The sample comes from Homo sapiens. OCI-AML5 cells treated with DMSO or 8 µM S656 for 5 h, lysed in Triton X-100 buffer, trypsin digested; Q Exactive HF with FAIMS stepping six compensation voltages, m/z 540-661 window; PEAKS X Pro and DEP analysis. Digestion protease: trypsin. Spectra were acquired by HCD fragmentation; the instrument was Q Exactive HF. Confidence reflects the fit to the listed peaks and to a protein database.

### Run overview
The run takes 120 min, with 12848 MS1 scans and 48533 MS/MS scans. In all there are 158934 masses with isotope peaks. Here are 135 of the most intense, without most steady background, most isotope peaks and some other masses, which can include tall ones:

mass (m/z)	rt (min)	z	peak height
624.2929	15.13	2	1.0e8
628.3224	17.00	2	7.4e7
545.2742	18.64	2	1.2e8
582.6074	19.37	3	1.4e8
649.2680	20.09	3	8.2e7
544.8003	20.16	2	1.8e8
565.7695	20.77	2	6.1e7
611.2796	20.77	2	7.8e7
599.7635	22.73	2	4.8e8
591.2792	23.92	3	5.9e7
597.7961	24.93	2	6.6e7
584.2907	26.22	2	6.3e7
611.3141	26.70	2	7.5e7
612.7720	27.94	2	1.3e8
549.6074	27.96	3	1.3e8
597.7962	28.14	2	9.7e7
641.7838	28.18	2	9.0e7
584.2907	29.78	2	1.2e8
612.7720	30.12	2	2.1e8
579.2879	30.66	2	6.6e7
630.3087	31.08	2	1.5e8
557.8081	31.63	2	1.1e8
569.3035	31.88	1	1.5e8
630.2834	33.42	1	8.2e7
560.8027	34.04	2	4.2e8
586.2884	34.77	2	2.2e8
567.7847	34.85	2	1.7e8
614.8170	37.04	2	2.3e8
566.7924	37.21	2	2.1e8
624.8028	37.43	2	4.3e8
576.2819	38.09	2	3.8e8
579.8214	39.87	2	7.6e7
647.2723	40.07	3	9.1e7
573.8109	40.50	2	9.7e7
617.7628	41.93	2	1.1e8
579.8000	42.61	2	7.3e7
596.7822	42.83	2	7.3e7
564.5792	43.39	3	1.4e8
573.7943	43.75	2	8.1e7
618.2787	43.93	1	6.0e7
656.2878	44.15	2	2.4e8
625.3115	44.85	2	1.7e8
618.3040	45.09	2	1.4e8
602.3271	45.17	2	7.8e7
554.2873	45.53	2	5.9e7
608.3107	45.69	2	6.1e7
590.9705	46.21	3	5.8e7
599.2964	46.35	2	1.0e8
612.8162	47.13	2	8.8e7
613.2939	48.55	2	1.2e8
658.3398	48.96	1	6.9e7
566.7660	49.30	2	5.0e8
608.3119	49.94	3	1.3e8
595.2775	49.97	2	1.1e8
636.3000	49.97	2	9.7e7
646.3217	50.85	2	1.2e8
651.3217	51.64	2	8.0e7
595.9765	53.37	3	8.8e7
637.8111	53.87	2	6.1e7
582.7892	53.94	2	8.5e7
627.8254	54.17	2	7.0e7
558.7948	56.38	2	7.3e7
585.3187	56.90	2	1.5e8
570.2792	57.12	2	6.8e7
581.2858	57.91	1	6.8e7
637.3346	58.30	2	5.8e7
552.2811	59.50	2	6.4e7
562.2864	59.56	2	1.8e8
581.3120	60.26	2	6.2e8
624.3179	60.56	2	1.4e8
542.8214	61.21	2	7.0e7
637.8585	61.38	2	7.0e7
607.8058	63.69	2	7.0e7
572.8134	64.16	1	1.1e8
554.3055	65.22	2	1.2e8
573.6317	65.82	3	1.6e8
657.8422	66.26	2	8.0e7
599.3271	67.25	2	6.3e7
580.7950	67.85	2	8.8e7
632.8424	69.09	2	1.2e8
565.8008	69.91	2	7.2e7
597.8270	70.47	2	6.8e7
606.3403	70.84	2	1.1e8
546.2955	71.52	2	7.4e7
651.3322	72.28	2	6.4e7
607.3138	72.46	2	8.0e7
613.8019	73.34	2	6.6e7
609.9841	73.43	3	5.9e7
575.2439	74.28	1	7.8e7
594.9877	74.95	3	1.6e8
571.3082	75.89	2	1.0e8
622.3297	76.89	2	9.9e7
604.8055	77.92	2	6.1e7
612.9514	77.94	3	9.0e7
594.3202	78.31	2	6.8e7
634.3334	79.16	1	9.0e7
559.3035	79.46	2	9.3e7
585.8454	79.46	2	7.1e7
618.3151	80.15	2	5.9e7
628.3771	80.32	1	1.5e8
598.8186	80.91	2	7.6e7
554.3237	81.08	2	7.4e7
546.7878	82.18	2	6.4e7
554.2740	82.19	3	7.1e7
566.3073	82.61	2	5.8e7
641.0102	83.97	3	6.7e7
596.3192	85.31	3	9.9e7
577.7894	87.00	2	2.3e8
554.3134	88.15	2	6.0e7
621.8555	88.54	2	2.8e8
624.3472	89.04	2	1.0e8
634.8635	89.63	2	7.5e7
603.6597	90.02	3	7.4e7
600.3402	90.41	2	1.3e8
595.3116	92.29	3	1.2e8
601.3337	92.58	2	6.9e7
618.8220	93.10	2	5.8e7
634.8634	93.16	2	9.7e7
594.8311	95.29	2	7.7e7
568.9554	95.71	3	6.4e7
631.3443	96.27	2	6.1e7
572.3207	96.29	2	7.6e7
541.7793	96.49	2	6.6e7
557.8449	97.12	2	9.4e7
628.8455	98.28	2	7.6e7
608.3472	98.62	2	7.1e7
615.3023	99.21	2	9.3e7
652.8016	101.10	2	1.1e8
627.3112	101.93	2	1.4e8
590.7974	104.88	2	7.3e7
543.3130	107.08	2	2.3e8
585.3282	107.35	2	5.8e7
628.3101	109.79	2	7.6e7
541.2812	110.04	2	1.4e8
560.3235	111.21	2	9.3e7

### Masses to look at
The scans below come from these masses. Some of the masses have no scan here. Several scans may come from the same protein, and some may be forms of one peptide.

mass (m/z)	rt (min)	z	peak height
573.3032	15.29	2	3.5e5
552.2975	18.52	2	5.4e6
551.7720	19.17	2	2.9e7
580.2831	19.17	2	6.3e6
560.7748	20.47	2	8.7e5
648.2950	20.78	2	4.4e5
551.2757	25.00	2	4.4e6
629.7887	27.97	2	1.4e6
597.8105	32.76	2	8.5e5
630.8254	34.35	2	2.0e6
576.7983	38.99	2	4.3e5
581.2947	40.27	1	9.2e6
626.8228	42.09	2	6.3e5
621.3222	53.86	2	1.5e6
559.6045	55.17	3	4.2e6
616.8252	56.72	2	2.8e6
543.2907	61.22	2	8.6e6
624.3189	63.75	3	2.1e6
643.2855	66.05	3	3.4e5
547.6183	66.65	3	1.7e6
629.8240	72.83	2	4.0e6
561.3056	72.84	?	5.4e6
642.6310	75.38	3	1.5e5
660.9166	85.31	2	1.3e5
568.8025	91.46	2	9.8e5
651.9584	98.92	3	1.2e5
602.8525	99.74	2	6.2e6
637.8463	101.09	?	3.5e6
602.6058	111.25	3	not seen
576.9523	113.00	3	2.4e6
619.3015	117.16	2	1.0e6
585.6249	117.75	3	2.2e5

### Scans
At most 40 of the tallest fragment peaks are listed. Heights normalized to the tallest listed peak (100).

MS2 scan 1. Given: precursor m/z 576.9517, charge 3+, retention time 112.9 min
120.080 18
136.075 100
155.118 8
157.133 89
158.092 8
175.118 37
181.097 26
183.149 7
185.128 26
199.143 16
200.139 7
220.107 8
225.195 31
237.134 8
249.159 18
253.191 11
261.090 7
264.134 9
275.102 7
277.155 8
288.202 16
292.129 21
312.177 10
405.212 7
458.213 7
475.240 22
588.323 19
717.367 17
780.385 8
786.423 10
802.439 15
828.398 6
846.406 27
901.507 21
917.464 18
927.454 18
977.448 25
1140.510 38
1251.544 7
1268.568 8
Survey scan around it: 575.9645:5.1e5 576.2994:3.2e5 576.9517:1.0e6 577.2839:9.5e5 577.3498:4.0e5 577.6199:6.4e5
Fragment assignments: 136.075: imm. Y; 157.133: a(2); 158.092: y(1)-17; 175.118: y(1); 185.128: b(2); 249.159: IY-28 internal; 261.090: ME internal; 264.134: YQ-28 internal; 277.155: IY internal; 292.129: YQ internal; 312.177: y(2); 405.212: IYQ internal; 458.213: y(3)-17; 475.240: y(3); 588.323: y(4); 717.367: y(5); 828.398: y(6)-18; 846.406: y(6); 977.448: y(7); 1140.510: y(8); 1251.544: y(9)-17; 1268.568: y(9)
Peptide call: AIIYQYMEEIYHR
Chance of being right: 99%
Protein: Squalene synthase (FDFT1, P37268)

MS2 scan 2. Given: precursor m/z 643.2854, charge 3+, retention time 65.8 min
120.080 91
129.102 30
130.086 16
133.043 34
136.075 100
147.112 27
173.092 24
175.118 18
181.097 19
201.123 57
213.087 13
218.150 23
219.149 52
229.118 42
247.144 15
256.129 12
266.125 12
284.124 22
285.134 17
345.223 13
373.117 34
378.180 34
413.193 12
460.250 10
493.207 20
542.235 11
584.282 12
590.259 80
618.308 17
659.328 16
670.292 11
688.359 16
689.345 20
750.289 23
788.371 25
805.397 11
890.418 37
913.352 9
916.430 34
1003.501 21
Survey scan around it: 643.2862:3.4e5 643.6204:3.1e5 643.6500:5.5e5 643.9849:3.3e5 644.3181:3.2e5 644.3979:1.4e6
Fragment assignments: 120.080: imm. F; 129.102: y(1)-18; 130.086: y(1)-17; 133.043: imm. C(cam); 136.075: imm. Y; 147.112: y(1); 201.123: y(2)-17; 213.087: PD internal; 218.150: y(2); 219.149: a(2); 247.144: b(2); 266.125: HQ internal; 285.134: FH internal; 373.117: C[Carbamidomethyl]PD internal; 378.180: y(3); 413.193: FHQ internal; 493.207: y(4); 542.235: FHQE internal; 590.259: y(5); 659.328: b(5); 750.289: y(6); 788.371: b(6); 913.352: y(7); 916.430: b(7)
Peptide call: FVFHQEQVYC[Carbamidomethyl]PDC[Carbamidomethyl]AK
Chance of being right: 99%
Protein: Isoform 1 of Four and a half LIM domains protein 1 (FHL1, Q13642-1) (or a close relative)

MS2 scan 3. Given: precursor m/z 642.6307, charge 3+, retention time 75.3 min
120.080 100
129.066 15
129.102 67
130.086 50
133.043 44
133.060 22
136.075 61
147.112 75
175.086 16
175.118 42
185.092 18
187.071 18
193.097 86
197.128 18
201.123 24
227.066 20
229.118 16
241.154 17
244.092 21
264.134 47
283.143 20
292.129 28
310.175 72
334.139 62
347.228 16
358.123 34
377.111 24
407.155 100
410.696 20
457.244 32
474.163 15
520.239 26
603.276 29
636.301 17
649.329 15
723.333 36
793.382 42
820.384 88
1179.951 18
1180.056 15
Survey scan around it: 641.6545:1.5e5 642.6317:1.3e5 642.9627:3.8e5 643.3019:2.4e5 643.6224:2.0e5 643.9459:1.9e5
Fragment assignments: 129.102: y(1)-18; 130.086: y(1)-17; 133.043: imm. C(cam); 136.075: imm. Y; 147.112: y(1); 185.092: PS internal; 187.071: AD internal; 193.097: a(1); 201.123: SL internal; 229.118: DL internal; 244.092: DQ internal; 264.134: a(2); 292.129: b(2); 347.228: y(3); 377.111: SC[Carbamidomethyl]E internal; 407.155: b(3); 410.696: y(7)^2; 474.163: PSC[Carbamidomethyl]E internal; 520.239: b(4); 603.276: b(5)-18; 636.301: y(5); 723.333: y(6); 820.384: y(7)
Peptide call: [Carbamidomethyl]-YADLTEDQLPSC[Carbamidomethyl]ESLK
Chance of being right: 70%
Could also be: another sequence or form (confidence 30%)
Protein: Phosphoglycerate mutase 1 (PGAM1, P18669), if the peptide is right

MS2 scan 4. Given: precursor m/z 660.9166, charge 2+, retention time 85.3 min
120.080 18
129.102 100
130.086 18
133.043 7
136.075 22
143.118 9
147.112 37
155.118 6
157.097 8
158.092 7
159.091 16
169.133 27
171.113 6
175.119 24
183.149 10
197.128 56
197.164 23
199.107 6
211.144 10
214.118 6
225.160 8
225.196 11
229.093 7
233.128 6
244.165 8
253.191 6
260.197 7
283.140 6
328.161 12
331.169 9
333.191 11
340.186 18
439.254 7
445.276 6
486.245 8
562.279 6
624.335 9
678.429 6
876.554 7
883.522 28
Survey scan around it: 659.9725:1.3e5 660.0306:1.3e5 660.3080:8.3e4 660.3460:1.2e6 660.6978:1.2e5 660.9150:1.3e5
Fragment assignments: 129.102: y(1)-18; 130.086: y(1)-17; 147.112: y(1); 169.133: a(2); 197.128: b(2); 260.197: y(2); 340.186: PLE internal; 439.254: PLEV internal; 445.276: y(4); 624.335: PLEVNA internal; 876.554: b(8); 883.522: y(8)
Peptide call: [Delta:H(2)C(2)]-LGLKPLEVNAIK
Chance of being right: 35%
Could also be: another sequence or form (confidence 65%)
Protein: U4/U6.U5 tri-snRNP-associated protein 1 (SART1, O43290), if the peptide is right

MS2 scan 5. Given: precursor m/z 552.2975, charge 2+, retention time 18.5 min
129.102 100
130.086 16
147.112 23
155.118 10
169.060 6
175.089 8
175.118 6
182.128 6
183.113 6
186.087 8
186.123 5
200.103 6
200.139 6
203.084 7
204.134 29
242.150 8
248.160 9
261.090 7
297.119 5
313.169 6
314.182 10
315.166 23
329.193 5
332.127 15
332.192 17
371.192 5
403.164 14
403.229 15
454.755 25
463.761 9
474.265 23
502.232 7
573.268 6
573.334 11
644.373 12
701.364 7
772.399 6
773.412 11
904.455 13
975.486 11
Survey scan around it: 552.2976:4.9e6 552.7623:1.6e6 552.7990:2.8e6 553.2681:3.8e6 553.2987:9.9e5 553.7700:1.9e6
Fragment assignments: 129.102: y(1)-18; 130.086: y(1)-17; 147.112: y(1); 175.089: AM-28 internal; 182.128: b(2)-18; 183.113: b(2)-17; 186.087: QG internal; 186.123: y(2)-18; 200.103: AQ internal; 200.139: b(2); 203.084: AM internal; 204.134: y(2); 242.150: AVA internal; 261.090: ME internal; 313.169: b(3)-18; 314.182: y(3)-18; 315.166: y(3)-17; 332.127: AME internal; 332.192: y(3); 371.192: EAVA internal; 403.164: AMEA internal; 403.229: y(4); 474.265: y(5); 573.334: y(6); 644.373: y(7); 701.364: b(7); 772.399: b(8); 773.412: y(8); 904.455: y(9); 975.486: y(10)
Peptide call: KAMEAVAAQGK
Chance of being right: 99%
Protein: Phosphoglycerate mutase 1 (PGAM1, P18669) (or a close relative)

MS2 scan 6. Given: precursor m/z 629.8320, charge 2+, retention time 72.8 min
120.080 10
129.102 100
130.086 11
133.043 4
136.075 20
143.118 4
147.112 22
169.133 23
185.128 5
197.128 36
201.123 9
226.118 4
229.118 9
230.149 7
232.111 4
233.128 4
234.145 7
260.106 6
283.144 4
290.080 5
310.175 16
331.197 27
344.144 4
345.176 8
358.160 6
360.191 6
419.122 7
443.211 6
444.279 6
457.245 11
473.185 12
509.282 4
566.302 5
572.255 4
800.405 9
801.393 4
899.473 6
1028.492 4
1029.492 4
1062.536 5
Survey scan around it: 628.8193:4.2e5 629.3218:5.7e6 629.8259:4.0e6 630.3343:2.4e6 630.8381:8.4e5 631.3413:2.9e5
Fragment assignments: 120.080: imm. F; 129.102: y(1)-18; 130.086: y(1)-17; 136.075: imm. Y; 147.112: y(1); 169.133: a(2); 197.128: b(2); 360.191: b(3); 509.282: y(5); 566.302: y(6); 800.405: y(8); 899.473: y(9); 1062.536: y(10)
Peptide call: [Delta:H(2)C(2)]-VAYVSFGPHAGK
Chance of being right: 80%
Could also be: another sequence or form (confidence 20%)
Protein: Large ribosomal subunit protein eL14 (RPL14, P50914), if the peptide is right

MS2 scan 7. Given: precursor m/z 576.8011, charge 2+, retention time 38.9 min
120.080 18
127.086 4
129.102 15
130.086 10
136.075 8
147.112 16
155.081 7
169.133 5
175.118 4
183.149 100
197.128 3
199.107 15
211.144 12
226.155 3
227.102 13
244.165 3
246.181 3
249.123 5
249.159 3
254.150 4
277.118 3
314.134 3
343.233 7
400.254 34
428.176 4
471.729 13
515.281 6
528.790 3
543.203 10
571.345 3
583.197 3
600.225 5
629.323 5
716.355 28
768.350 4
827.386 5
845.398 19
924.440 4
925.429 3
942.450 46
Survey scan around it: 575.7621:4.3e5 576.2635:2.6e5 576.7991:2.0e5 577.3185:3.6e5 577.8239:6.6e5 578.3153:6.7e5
Fragment assignments: 127.086: GP-28 internal; 129.102: y(1)-18; 130.086: y(1)-17; 147.112: y(1); 155.081: GP internal; 169.133: PV-28 internal; 183.149: a(2); 197.128: PV internal; 199.107: PE-28 internal; 211.144: b(2); 227.102: PE internal; 246.181: y(2); 254.150: GPV internal; 314.134: PES internal; 343.233: y(3); 400.254: y(4); 428.176: PESN internal; 471.729: y(9)^2; 515.281: y(5); 543.203: PESND internal; 600.225: PESNDG internal; 629.323: y(6); 716.355: y(7); 827.386: y(8)-18; 845.398: y(8); 924.440: y(9)-18; 925.429: y(9)-17; 942.450: y(9)
Peptide call: PIPESNDGPVK
Chance of being right: 99%
Protein: Protein disulfide-isomerase A3 (PDIA3, P30101)

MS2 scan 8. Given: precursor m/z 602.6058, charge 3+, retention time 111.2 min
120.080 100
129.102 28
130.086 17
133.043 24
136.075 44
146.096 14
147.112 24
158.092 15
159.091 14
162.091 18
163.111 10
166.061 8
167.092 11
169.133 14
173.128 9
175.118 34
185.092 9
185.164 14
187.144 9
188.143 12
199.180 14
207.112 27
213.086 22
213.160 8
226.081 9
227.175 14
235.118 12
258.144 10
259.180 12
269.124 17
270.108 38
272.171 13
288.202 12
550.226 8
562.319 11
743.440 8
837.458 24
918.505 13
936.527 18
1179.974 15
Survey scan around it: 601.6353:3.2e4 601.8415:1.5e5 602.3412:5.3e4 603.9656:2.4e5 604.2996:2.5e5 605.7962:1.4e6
Fragment assignments: 120.080: imm. F; 129.102: y(1)-18; 130.086: y(1)-17; 133.043: imm. C(cam); 136.075: imm. Y; 147.112: y(1); 185.092: a(2); 213.086: b(2); 258.144: y(2)-17; 270.108: b(3); 562.319: y(5)
Peptide call: [Delta:H(2)C(2)]-DAGYEFDIC[Carbamidomethyl]FTSVQK
Chance of being right: 40%
Could also be: another sequence or form (confidence 60%)
Protein: Phosphoglycerate mutase 1 (PGAM1, P18669), if the peptide is right

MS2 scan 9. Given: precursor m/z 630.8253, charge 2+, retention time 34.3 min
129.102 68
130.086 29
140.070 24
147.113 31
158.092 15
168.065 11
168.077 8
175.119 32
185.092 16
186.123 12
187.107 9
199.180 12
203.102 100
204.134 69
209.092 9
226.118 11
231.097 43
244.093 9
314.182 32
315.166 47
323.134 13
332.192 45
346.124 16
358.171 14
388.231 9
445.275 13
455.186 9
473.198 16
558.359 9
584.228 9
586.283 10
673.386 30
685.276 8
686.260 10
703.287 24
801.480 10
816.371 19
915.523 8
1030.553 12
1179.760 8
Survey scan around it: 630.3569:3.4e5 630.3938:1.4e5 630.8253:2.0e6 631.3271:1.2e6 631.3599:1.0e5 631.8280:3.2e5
Fragment assignments: 129.102: y(1)-18; 130.086: y(1)-17; 147.113: y(1); 186.123: y(2)-18; 187.107: y(2)-17; 203.102: a(2); 204.134: y(2); 231.097: b(2); 314.182: y(3)-18; 315.166: y(3)-17; 332.192: y(3); 346.124: b(3); 358.171: DNK internal; 445.275: y(4); 473.198: DNKD internal; 558.359: y(5); 673.386: y(6); 685.276: b(6)-18; 686.260: b(6)-17; 703.287: b(6); 801.480: y(7); 816.371: b(7); 915.523: y(8); 1030.553: y(9)
Peptide call: TEDNKDLIQGK
Chance of being right: 99%
Protein: Protein disulfide-isomerase A3 (PDIA3, P30101)

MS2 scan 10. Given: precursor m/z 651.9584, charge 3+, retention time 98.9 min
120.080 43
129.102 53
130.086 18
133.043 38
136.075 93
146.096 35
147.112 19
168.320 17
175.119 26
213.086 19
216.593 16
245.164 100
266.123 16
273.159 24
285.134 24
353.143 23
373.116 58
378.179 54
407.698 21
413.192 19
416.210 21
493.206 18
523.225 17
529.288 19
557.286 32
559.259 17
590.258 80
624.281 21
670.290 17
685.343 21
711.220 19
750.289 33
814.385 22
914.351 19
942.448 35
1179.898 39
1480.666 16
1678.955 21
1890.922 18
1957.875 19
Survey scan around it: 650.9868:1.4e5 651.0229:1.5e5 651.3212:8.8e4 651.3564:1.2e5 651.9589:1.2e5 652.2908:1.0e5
Compared with scan 2, this peptide measures about 26.02 Da heavier. The peaks in common include that scan's y(1), y(3), y(4), y(5) and y(6). Shifted by that mass: scan 2's b(2) to 273.159, b(5) to 685.343, b(6) to 814.385, b(7) to 942.448.
Fragment assignments: 120.080: imm. F; 129.102: y(1)-18; 130.086: y(1)-17; 133.043: imm. C(cam); 136.075: imm. Y; 146.096: a(1); 147.112: y(1); 213.086: PD internal; 245.164: a(2); 266.123: HQ internal; 273.159: b(2); 285.134: FH internal; 373.116: C[Carbamidomethyl]PD internal; 378.179: y(3); 407.698: b(6)^2; 413.192: FHQ internal; 493.206: y(4); 523.225: HQEQ internal; 529.288: a(4); 557.286: b(4); 590.258: y(5); 685.343: b(5); 750.289: y(6); 814.385: b(6); 942.448: b(7)
Peptide call: [Delta:H(2)C(2)]-FVFHQEQVYC[Carbamidomethyl]PDC[Carbamidomethyl]AK
Chance of being right: 90%
Protein: Isoform 1 of Four and a half LIM domains protein 1 (FHL1, Q13642-1) (or a close relative)

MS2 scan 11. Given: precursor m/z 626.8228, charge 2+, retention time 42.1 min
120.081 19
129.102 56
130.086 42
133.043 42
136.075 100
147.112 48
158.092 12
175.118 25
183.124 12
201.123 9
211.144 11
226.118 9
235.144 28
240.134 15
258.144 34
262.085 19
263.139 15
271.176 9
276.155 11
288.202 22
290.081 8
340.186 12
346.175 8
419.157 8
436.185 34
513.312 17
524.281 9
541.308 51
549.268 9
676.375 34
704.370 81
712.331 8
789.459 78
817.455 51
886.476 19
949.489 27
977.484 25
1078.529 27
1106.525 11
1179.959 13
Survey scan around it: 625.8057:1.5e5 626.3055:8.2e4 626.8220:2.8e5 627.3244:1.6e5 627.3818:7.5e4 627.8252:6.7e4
Fragment assignments: 129.102: y(1)-18; 130.086: y(1)-17; 133.043: imm. C(cam); 136.075: imm. Y; 147.112: y(1); 183.124: b(1); 201.123: TV internal; 235.144: VY-28 internal; 258.144: y(2)-18; 262.085: C[Carbamidomethyl]E-28 internal; 263.139: VY internal; 276.155: y(2); 290.081: C[Carbamidomethyl]E internal; 419.157: y(3)-17; 436.185: y(3); 513.312: a(5); 524.281: b(5)-17; 541.308: b(5); 549.268: y(4); 676.375: a(6); 704.370: b(6); 712.331: y(5); 789.459: a(7); 817.455: b(7); 949.489: a(8); 977.484: b(8); 1078.529: a(9); 1106.525: b(9)
Peptide call: [Delta:H(2)C(2)]-RGTTVYLC[Carbamidomethyl]EK
Chance of being right: 80%
Could also be: another sequence or form (confidence 20%)
Protein: Exosome complex exonuclease RRP44 (DIS3, Q9Y2L1), if the peptide is right

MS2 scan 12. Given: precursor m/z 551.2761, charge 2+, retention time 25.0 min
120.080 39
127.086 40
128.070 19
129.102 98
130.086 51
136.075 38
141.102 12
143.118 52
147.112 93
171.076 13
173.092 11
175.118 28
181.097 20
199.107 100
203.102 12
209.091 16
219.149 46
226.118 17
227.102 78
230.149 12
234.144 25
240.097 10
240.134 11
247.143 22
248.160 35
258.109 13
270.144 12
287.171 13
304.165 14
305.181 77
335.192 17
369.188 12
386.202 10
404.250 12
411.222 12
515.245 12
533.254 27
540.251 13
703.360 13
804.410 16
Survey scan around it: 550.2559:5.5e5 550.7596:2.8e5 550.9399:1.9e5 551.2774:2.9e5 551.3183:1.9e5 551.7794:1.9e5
Fragment assignments: 128.070: a(1); 129.102: y(1)-18; 130.086: y(1)-17; 147.112: y(1); 199.107: a(2); 209.091: b(2)-18; 227.102: b(2); 270.144: a(3); 386.202: y(3)-18; 515.245: y(4)-18; 533.254: y(4); 703.360: y(6); 804.410: y(7)
Peptide call: [Delta:H(2)C(2)]-EAATAVEQEK
Chance of being right: 70%
Could also be: another sequence or form (confidence 30%)
Protein: BAG family molecular chaperone regulator 2 (BAG2, O95816), if the peptide is right

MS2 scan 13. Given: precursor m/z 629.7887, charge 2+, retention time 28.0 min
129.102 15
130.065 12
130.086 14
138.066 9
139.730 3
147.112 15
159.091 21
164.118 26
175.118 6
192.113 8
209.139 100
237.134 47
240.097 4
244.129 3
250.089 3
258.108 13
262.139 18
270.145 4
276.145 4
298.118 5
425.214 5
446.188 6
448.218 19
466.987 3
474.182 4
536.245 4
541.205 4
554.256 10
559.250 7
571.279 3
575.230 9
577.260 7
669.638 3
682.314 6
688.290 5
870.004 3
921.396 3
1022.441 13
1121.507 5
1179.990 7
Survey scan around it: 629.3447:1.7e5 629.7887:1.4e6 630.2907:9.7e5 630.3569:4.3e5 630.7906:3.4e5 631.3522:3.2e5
Fragment assignments: 129.102: y(1)-18; 130.086: y(1)-17; 147.112: y(1); 159.091: imm. W; 209.139: a(2); 237.134: b(2); 240.097: EQ-18 internal; 244.129: y(2)-18; 258.108: EQ internal; 262.139: y(2); 425.214: b(4); 446.188: TSEQ internal; 448.218: y(3); 474.182: SEQE internal; 536.245: b(5)-18; 554.256: b(5); 559.250: y(4)-18; 577.260: y(4); 682.314: b(6); 688.290: y(5)-17; 921.396: y(7); 1022.441: y(8); 1121.507: y(9)
Peptide call: HVTSEQEWDK
Chance of being right: 99%
Protein: Squalene synthase (FDFT1, P37268)

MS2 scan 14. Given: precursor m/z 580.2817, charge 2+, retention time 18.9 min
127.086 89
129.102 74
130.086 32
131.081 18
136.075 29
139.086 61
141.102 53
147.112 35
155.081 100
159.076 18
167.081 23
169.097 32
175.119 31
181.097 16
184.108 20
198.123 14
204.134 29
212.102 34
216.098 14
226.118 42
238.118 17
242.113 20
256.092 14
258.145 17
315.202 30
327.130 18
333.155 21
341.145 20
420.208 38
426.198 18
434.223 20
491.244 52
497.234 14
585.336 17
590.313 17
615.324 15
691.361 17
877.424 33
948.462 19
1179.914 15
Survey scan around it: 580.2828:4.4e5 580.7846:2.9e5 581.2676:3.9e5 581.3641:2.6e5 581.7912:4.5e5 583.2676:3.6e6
Fragment assignments: 127.086: a(2); 129.102: y(1)-18; 130.086: y(1)-17; 147.112: y(1); 155.081: b(2); 198.123: a(3); 226.118: b(3); 258.145: VAS internal; 341.145: PAGD internal; 420.208: y(3); 491.244: y(4); 590.313: y(5); 691.361: y(6); 877.424: y(8)
Peptide call: GPAGDATVASE[Carbamidomethyl]K
Chance of being right: 60%
Could also be: another sequence or form (confidence 40%)
Protein: Neutral amino acid transporter B(0) (SLC1A5, Q15758), if the peptide is right

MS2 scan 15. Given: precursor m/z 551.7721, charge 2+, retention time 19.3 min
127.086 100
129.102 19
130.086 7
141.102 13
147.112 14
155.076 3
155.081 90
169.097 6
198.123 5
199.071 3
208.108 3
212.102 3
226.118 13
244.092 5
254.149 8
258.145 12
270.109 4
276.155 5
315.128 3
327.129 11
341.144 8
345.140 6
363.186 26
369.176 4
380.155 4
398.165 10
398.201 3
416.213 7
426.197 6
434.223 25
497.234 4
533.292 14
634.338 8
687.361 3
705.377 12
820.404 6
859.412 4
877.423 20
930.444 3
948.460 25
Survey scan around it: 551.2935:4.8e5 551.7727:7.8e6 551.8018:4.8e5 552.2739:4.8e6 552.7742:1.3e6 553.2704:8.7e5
Fragment assignments: 127.086: a(2); 129.102: y(1)-18; 130.086: y(1)-17; 141.102: PA-28 internal; 147.112: y(1); 155.081: b(2); 169.097: PA internal; 198.123: a(3); 208.108: b(3)-18; 226.118: b(3); 244.092: AGD internal; 258.145: y(2)-18; 276.155: y(2); 315.128: AGDA internal; 341.144: PAGD internal; 345.140: GDAT internal; 363.186: y(3); 380.155: b(5)-18; 398.165: b(5); 416.213: y(4)-18; 434.223: y(4); 533.292: y(5); 634.338: y(6); 687.361: y(7)-18; 705.377: y(7); 820.404: y(8); 859.412: y(9)-18; 877.423: y(9); 930.444: y(10)-18; 948.460: y(10)
Peptide call: GPAGDATVASEK
Chance of being right: 99%
Protein: Neutral amino acid transporter B(0) (SLC1A5, Q15758)

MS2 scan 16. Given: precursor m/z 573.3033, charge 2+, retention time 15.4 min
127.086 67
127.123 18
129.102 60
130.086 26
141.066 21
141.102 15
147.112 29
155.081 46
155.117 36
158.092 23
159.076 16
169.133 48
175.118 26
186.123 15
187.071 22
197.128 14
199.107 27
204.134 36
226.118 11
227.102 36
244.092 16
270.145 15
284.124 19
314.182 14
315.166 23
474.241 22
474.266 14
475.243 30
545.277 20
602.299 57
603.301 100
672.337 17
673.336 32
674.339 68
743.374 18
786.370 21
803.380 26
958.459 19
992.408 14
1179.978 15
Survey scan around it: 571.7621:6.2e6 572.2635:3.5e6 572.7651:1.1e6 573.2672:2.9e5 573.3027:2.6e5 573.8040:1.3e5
Compared with scan 5, this peptide measures about 42.01 Da heavier. Recurring here: that scan's y(1), y(2) and y(5). Shifted by that mass: scan 5's b(7) to 743.374.
Fragment assignments: 127.123: a(1); 129.102: y(1)-18; 130.086: y(1)-17; 147.112: y(1); 155.117: b(1); 186.123: y(2)-18; 204.134: y(2); 314.182: y(3)-18; 315.166: y(3)-17; 474.266: y(5); 672.337: b(6); 743.374: b(7)
Peptide call: [Delta:H(2)C(2)]-KAM[Oxidation]EAVAAQGK
Chance of being right: 70%
Could also be: another sequence or form (confidence 30%)
Protein: Phosphoglycerate mutase 1 (PGAM1, P18669) (or a close relative), if the peptide is right

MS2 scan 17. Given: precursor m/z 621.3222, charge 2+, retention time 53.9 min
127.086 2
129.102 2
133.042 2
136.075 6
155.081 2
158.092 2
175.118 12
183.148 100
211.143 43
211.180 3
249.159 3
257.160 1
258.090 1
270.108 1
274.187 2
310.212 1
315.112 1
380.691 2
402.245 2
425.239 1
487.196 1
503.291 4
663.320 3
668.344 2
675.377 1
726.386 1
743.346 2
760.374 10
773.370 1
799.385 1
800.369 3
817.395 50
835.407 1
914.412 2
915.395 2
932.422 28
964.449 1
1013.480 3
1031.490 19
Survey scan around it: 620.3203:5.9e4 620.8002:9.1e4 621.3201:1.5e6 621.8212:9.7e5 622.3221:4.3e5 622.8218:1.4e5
Fragment assignments: 127.086: GP-28 internal; 133.042: imm. C(cam); 155.081: GP internal; 158.092: y(1)-17; 175.118: y(1); 183.148: a(2); 211.143: b(2); 257.160: y(2)-17; 258.090: PC[Carbamidomethyl] internal; 270.108: DGP internal; 274.187: y(2); 310.212: b(3); 315.112: GPC[Carbamidomethyl] internal; 380.691: y(6)^2; 402.245: y(3); 425.239: b(4); 487.196: PC[Carbamidomethyl]TQ internal; 503.291: y(4); 663.320: y(5); 743.346: y(6)-17; 760.374: y(6); 799.385: y(7)-18; 800.369: y(7)-17; 817.395: y(7); 914.412: y(8)-18; 915.395: y(8)-17; 932.422: y(8); 1013.480: y(9)-18; 1031.490: y(9)
Peptide call: [Delta:H(2)C(2)]-ALVDGPC[Carbamidomethyl]TQVR
Chance of being right: 85%
Could also be: another sequence or form (confidence 15%)
Protein: Large ribosomal subunit protein eL14 (RPL14, P50914)

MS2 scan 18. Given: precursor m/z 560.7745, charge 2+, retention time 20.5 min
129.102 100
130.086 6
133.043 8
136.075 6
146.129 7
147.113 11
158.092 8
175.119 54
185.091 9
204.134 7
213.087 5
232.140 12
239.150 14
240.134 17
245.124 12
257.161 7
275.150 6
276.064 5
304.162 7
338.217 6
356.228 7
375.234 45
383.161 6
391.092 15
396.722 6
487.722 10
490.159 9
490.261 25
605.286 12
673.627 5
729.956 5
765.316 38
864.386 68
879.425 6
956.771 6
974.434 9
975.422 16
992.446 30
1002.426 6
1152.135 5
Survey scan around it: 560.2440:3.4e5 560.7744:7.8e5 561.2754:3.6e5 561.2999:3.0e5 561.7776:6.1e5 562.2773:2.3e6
Fragment assignments: 133.043: imm. C(cam); 158.092: y(1)-17; 175.119: y(1); 239.150: b(2)-18; 240.134: b(2)-17; 245.124: y(2)-17; 257.161: b(2); 276.064: C[Carbamidomethyl]D internal; 338.217: b(3)-18; 356.228: b(3); 375.234: y(3); 383.161: y(6)^2; 391.092: C[Carbamidomethyl]DD internal; 487.722: y(8)-18^2; 490.159: VC[Carbamidomethyl]DD internal; 490.261: y(4); 605.286: y(5); 765.316: y(6); 864.386: y(7); 974.434: y(8)-18; 975.422: y(8)-17; 992.446: y(8)
Peptide call: KQVC[Carbamidomethyl]DDISR
Chance of being right: 99%
Protein: Steroid receptor RNA activator 1 (SRA1, Q9HD15)

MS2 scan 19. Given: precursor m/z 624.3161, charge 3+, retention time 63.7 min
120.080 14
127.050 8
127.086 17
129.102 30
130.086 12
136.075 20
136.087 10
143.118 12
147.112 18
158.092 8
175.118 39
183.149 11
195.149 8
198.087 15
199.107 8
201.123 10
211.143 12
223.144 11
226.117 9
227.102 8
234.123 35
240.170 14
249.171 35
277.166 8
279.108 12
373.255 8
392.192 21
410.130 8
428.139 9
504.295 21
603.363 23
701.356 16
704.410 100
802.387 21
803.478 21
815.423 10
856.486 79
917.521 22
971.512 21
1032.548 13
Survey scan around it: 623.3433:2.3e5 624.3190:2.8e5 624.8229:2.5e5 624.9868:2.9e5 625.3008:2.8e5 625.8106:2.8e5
Fragment assignments: 127.086: a(1); 158.092: y(1)-17; 175.118: y(1); 240.170: a(2); 701.356: y(12)^2; 802.387: y(14)^2
Peptide call: [Delta:H(2)C(2)]-QISDGEREELNLTANR
Chance of being right: 35%
Could also be: another sequence or form (confidence 65%)
Protein: BAG family molecular chaperone regulator 2 (BAG2, O95816), if the peptide is right

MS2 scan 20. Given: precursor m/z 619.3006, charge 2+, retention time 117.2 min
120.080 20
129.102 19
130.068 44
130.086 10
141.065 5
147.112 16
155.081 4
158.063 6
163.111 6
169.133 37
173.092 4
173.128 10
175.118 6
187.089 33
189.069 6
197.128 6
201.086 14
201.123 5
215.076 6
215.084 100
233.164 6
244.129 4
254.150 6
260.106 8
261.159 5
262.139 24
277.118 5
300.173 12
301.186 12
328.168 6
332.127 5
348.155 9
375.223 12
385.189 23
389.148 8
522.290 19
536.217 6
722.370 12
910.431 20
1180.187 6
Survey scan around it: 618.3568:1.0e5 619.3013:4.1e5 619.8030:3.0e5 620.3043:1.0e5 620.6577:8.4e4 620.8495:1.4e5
Fragment assignments: 120.080: imm. F; 129.102: y(1)-18; 130.068: a(1); 130.086: y(1)-17; 147.112: y(1); 158.063: b(1); 173.092: AE-28 internal; 187.089: a(2); 189.069: GM internal; 201.086: AE internal; 215.084: b(2); 233.164: FL-28 internal; 244.129: y(2)-18; 260.106: GMA internal; 261.159: FL internal; 262.139: y(2); 277.118: EF internal; 300.173: a(3); 328.168: b(3); 332.127: MAE internal; 348.155: AEF internal; 375.223: y(3); 385.189: b(4); 389.148: GMAE internal; 522.290: y(4); 722.370: y(6); 910.431: y(8)
Peptide call: [Delta:H(2)C(2)]-MGIGMAEFLDK
Chance of being right: 90%
Protein: Squalene synthase (FDFT1, P37268)

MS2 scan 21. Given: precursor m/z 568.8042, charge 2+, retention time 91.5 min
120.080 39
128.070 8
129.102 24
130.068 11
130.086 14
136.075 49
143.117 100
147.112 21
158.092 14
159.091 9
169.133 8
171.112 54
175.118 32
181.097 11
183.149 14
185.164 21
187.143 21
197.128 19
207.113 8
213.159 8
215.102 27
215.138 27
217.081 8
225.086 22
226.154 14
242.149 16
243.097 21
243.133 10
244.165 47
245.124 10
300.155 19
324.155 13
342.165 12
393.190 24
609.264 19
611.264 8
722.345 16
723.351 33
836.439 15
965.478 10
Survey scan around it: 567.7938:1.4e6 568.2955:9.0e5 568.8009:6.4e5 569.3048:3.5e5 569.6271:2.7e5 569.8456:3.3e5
Fragment assignments: 120.080: imm. F; 128.070: a(1); 129.102: y(1)-18; 130.086: y(1)-17; 136.075: imm. Y; 147.112: y(1); 215.102: a(2); 225.086: b(2)-18; 226.154: y(2)-18; 243.097: b(2); 244.165: y(2); 324.155: b(3)-18; 342.165: b(3)
Peptide call: [Delta:H(2)C(2)]-ESVLQFYPK
Chance of being right: 85%
Could also be: another sequence or form (confidence 15%)
Protein: SUMO-activating enzyme subunit 2 (UBA2, Q9UBT2)

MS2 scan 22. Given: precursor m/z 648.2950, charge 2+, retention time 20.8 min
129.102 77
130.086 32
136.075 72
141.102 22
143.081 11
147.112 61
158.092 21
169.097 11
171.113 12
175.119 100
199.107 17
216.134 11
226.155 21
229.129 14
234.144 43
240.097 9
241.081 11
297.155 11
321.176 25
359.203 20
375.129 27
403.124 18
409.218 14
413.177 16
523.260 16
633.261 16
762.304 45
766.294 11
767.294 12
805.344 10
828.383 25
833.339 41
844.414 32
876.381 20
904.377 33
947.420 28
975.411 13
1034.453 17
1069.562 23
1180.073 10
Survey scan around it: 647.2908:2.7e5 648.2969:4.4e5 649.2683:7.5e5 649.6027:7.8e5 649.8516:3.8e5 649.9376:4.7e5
Fragment assignments: 129.102: y(1)-18; 130.086: y(1)-17; 136.075: imm. Y; 147.112: y(1); 216.134: y(2)-18; 234.144: y(2); 321.176: y(3); 413.177: b(3); 633.261: b(5); 762.304: b(6); 805.344: a(7); 833.339: b(7); 876.381: a(8); 904.377: b(8); 947.420: a(9); 975.411: b(9)
Peptide call: [Delta:H(2)C(2)]-RDDGYEAAASSK
Chance of being right: 80%
Could also be: another sequence or form (confidence 20%)
Protein: U4/U6.U5 tri-snRNP-associated protein 1 (SART1, O43290), if the peptide is right

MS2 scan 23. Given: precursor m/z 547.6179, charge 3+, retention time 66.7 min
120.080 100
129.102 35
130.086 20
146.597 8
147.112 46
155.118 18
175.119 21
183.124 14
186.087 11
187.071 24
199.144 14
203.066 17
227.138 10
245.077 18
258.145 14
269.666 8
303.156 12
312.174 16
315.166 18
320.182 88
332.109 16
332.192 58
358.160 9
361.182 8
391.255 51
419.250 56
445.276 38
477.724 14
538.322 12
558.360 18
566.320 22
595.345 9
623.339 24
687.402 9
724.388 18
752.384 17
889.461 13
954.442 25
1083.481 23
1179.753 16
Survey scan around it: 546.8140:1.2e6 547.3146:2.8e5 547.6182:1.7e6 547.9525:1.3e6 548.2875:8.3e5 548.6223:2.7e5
Fragment assignments: 120.080: imm. F; 129.102: y(1)-18; 130.086: y(1)-17; 147.112: y(1); 183.124: b(1); 186.087: GQ internal; 187.071: GE internal; 203.066: SD internal; 245.077: DE internal; 258.145: y(2)-17; 303.156: b(2)-17; 312.174: b(5)^2; 315.166: y(3)-17; 320.182: b(2); 332.109: ESD internal; 332.192: y(3); 358.160: DEL internal; 391.255: a(3); 419.250: b(3); 445.276: y(4); 477.724: b(8)^2; 538.322: a(4); 558.360: y(5); 566.320: b(4); 595.345: a(5); 623.339: b(5); 687.402: y(6); 724.388: a(6); 752.384: b(6); 889.461: y(8); 954.442: b(8); 1083.481: b(9)
Peptide call: [Delta:H(2)C(2)]-RHVFGESDELIGQK
Chance of being right: 90%
Protein: Triosephosphate isomerase (TPI1, P60174)

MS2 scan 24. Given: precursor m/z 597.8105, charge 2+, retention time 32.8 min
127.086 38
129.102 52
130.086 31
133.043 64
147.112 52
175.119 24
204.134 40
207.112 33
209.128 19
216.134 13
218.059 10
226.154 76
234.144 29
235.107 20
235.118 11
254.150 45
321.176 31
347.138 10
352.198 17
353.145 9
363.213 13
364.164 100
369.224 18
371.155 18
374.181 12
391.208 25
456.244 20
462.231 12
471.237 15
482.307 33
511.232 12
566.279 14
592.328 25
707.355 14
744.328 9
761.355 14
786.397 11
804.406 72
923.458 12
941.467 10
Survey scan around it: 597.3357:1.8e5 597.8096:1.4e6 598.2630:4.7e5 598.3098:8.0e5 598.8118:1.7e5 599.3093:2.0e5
Fragment assignments: 127.086: a(1); 129.102: y(1)-18; 130.086: y(1)-17; 147.112: y(1); 216.134: y(2)-18; 226.154: a(2); 234.144: y(2); 235.118: HP internal; 254.150: b(2); 321.176: y(3); 363.213: a(3); 371.155: PDTG internal; 374.181: b(3)-17; 391.208: b(3); 462.231: y(9)-18^2; 471.237: y(9)^2; 592.328: y(6); 707.355: y(7); 744.328: b(7)-17; 761.355: b(7); 786.397: y(8)-18; 804.406: y(8); 923.458: y(9)-18; 941.467: y(9)
Peptide call: [Delta:H(2)C(2)]-QVHPDTGISSK
Chance of being right: 85%
Could also be: another sequence or form (confidence 15%)
Protein: Histone H2B type 3-B (H2BC26, Q8N257) (or a close relative)

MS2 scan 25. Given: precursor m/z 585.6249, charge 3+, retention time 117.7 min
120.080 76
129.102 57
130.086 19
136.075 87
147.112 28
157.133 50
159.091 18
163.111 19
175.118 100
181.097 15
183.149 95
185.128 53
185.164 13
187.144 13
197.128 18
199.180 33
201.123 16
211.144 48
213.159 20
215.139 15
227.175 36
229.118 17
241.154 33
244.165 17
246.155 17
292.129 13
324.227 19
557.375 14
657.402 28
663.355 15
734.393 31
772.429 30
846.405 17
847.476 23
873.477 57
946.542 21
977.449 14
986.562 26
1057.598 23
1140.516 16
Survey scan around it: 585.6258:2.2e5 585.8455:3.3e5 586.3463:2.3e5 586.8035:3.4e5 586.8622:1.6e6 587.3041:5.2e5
Compared with scan 1, this peptide measures about 26.02 Da heavier. Shared peaks include that scan's y(1), y(6), y(7) and y(8). Moved by the same mass: scan 1's b(2) to 211.144.
Fragment assignments: 136.075: imm. Y; 175.118: y(1); 183.149: a(2); 211.144: b(2); 324.227: b(3); 846.405: y(6); 977.449: y(7); 1140.516: y(8)
Peptide call: [Delta:H(2)C(2)]-AIIYQYMEEIYHR
Chance of being right: 75%
Could also be: another sequence or form (confidence 25%)
Protein: Squalene synthase (FDFT1, P37268), if the peptide is right

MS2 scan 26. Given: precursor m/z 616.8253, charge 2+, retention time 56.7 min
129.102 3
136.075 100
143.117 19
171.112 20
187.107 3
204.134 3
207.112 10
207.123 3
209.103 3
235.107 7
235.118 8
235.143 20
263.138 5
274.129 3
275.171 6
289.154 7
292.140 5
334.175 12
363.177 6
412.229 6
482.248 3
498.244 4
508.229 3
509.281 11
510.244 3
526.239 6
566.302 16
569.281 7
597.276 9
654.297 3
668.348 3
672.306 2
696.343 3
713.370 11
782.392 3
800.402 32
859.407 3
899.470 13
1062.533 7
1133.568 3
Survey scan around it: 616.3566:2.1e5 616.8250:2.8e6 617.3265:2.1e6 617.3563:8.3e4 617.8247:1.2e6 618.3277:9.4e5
Fragment assignments: 129.102: y(1)-18; 136.075: imm. Y; 143.117: a(2); 171.112: b(2); 187.107: y(2)-17; 204.134: y(2); 207.112: AY-28 internal; 207.123: PH-28 internal; 209.103: HA internal; 235.107: AY internal; 235.118: PH internal; 235.143: YV-28 internal; 263.138: YV internal; 275.171: y(3); 292.140: GPH internal; 334.175: b(3); 363.177: GPHA internal; 412.229: y(4); 509.281: y(5); 566.302: y(6); 696.343: y(7)-17; 713.370: y(7); 782.392: y(8)-18; 800.402: y(8); 899.470: y(9); 1062.533: y(10); 1133.568: y(11)
Peptide call: VAYVSFGPHAGK
Chance of being right: 99%
Protein: Large ribosomal subunit protein eL14 (RPL14, P50914)

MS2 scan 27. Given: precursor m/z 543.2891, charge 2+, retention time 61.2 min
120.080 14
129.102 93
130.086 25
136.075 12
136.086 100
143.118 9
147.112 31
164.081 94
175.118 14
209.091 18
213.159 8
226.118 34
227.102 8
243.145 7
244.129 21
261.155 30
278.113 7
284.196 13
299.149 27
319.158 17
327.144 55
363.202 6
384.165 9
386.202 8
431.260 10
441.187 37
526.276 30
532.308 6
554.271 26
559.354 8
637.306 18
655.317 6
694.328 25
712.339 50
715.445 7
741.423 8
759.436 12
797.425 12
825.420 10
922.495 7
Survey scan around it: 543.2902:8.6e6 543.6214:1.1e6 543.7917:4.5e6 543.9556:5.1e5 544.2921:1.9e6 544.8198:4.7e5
Fragment assignments: 129.102: y(1)-18; 130.086: y(1)-17; 136.075: imm. Y; 136.086: a(1); 147.112: y(1); 164.081: b(1); 243.145: y(2)-18; 244.129: y(2)-17; 261.155: y(2); 278.113: YGG internal; 299.149: a(2); 319.158: b(6)-18^2; 327.144: b(2); 384.165: b(3); 386.202: TGLN internal; 431.260: y(4); 441.187: b(4); 526.276: a(5); 532.308: y(5); 554.271: b(5); 637.306: b(6)-18; 655.317: b(6); 694.328: b(7)-18; 712.339: b(7); 741.423: y(8)-18; 759.436: y(8); 797.425: a(8); 825.420: b(8); 922.495: y(9)
Peptide call: [Delta:H(2)C(2)]-HYGGLTGLNK
Chance of being right: 90%
Protein: Phosphoglycerate mutase 1 (PGAM1, P18669) (or a close relative)

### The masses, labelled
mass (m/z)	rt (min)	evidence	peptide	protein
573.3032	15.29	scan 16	[Delta:H(2)C(2)]-KAM[Oxidation]EAVAAQGK (uncertain)	PGAM1 (or a close relative), if the peptide is right
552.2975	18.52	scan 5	KAMEAVAAQGK	PGAM1 (or a close relative)
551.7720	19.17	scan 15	GPAGDATVASEK	SLC1A5
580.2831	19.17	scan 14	GPAGDATVASE[Carbamidomethyl]K (uncertain)	SLC1A5, if the peptide is right
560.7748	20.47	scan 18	KQVC[Carbamidomethyl]DDISR	SRA1
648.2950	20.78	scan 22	[Delta:H(2)C(2)]-RDDGYEAAASSK (uncertain)	SART1, if the peptide is right
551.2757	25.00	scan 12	[Delta:H(2)C(2)]-EAATAVEQEK (uncertain)	BAG2, if the peptide is right
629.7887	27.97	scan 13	HVTSEQEWDK	FDFT1
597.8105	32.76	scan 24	[Delta:H(2)C(2)]-QVHPDTGISSK	H2BC26 (or a close relative)
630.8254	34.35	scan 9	TEDNKDLIQGK	PDIA3
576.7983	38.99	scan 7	PIPESNDGPVK	PDIA3
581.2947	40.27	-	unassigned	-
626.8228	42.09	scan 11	[Delta:H(2)C(2)]-RGTTVYLC[Carbamidomethyl]EK (uncertain)	DIS3, if the peptide is right
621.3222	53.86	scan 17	[Delta:H(2)C(2)]-ALVDGPC[Carbamidomethyl]TQVR	RPL14
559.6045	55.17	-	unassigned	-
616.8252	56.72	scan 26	VAYVSFGPHAGK	RPL14
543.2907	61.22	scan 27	[Delta:H(2)C(2)]-HYGGLTGLNK	PGAM1 (or a close relative)
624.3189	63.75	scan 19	[Delta:H(2)C(2)]-QISDGEREELNLTANR (only a guess)	BAG2, if the peptide is right
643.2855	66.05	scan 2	FVFHQEQVYC[Carbamidomethyl]PDC[Carbamidomethyl]AK	FHL1 (or a close relative)
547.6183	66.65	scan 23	[Delta:H(2)C(2)]-RHVFGESDELIGQK	TPI1
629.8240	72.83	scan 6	[Delta:H(2)C(2)]-VAYVSFGPHAGK (uncertain)	RPL14, if the peptide is right
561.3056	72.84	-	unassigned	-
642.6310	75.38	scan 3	[Carbamidomethyl]-YADLTEDQLPSC[Carbamidomethyl]ESLK (uncertain)	PGAM1, if the peptide is right
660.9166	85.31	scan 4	[Delta:H(2)C(2)]-LGLKPLEVNAIK (only a guess)	SART1, if the peptide is right
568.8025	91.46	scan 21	[Delta:H(2)C(2)]-ESVLQFYPK	UBA2
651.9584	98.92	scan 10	[Delta:H(2)C(2)]-FVFHQEQVYC[Carbamidomethyl]PDC[Carbamidomethyl]AK	FHL1 (or a close relative)
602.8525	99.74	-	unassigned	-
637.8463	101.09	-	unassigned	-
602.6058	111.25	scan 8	[Delta:H(2)C(2)]-DAGYEFDIC[Carbamidomethyl]FTSVQK (only a guess)	PGAM1, if the peptide is right
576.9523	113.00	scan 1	AIIYQYMEEIYHR	FDFT1
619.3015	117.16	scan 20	[Delta:H(2)C(2)]-MGIGMAEFLDK	FDFT1
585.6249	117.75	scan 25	[Delta:H(2)C(2)]-AIIYQYMEEIYHR (uncertain)	FDFT1, if the peptide is right

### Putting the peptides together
- Scans 1, 13 and 20: 3 peptides of Squalene synthase (FDFT1, P37268). These scans cover residues 150-170 and 336-348 of its 417 residues. Scan 25 may belong here too.
- Scans 5 and 27: 2 peptides of Phosphoglycerate mutase 1 (PGAM1, P18669). These scans cover residues 91-100 and 241-251 of its 254 residues. Each could also come from a close relative. Scans 3, 8 and 16 may belong here too.
- Scans 7 and 9: 2 peptides of Protein disulfide-isomerase A3 (PDIA3, P30101). These scans cover residues 248-258 and 369-379 of its 505 residues.
- Scans 17 and 26: 2 peptides of Large ribosomal subunit protein eL14 (RPL14, P50914). These scans cover residues 12-23 and 36-46 of its 215 residues. Scan 6 may belong here too.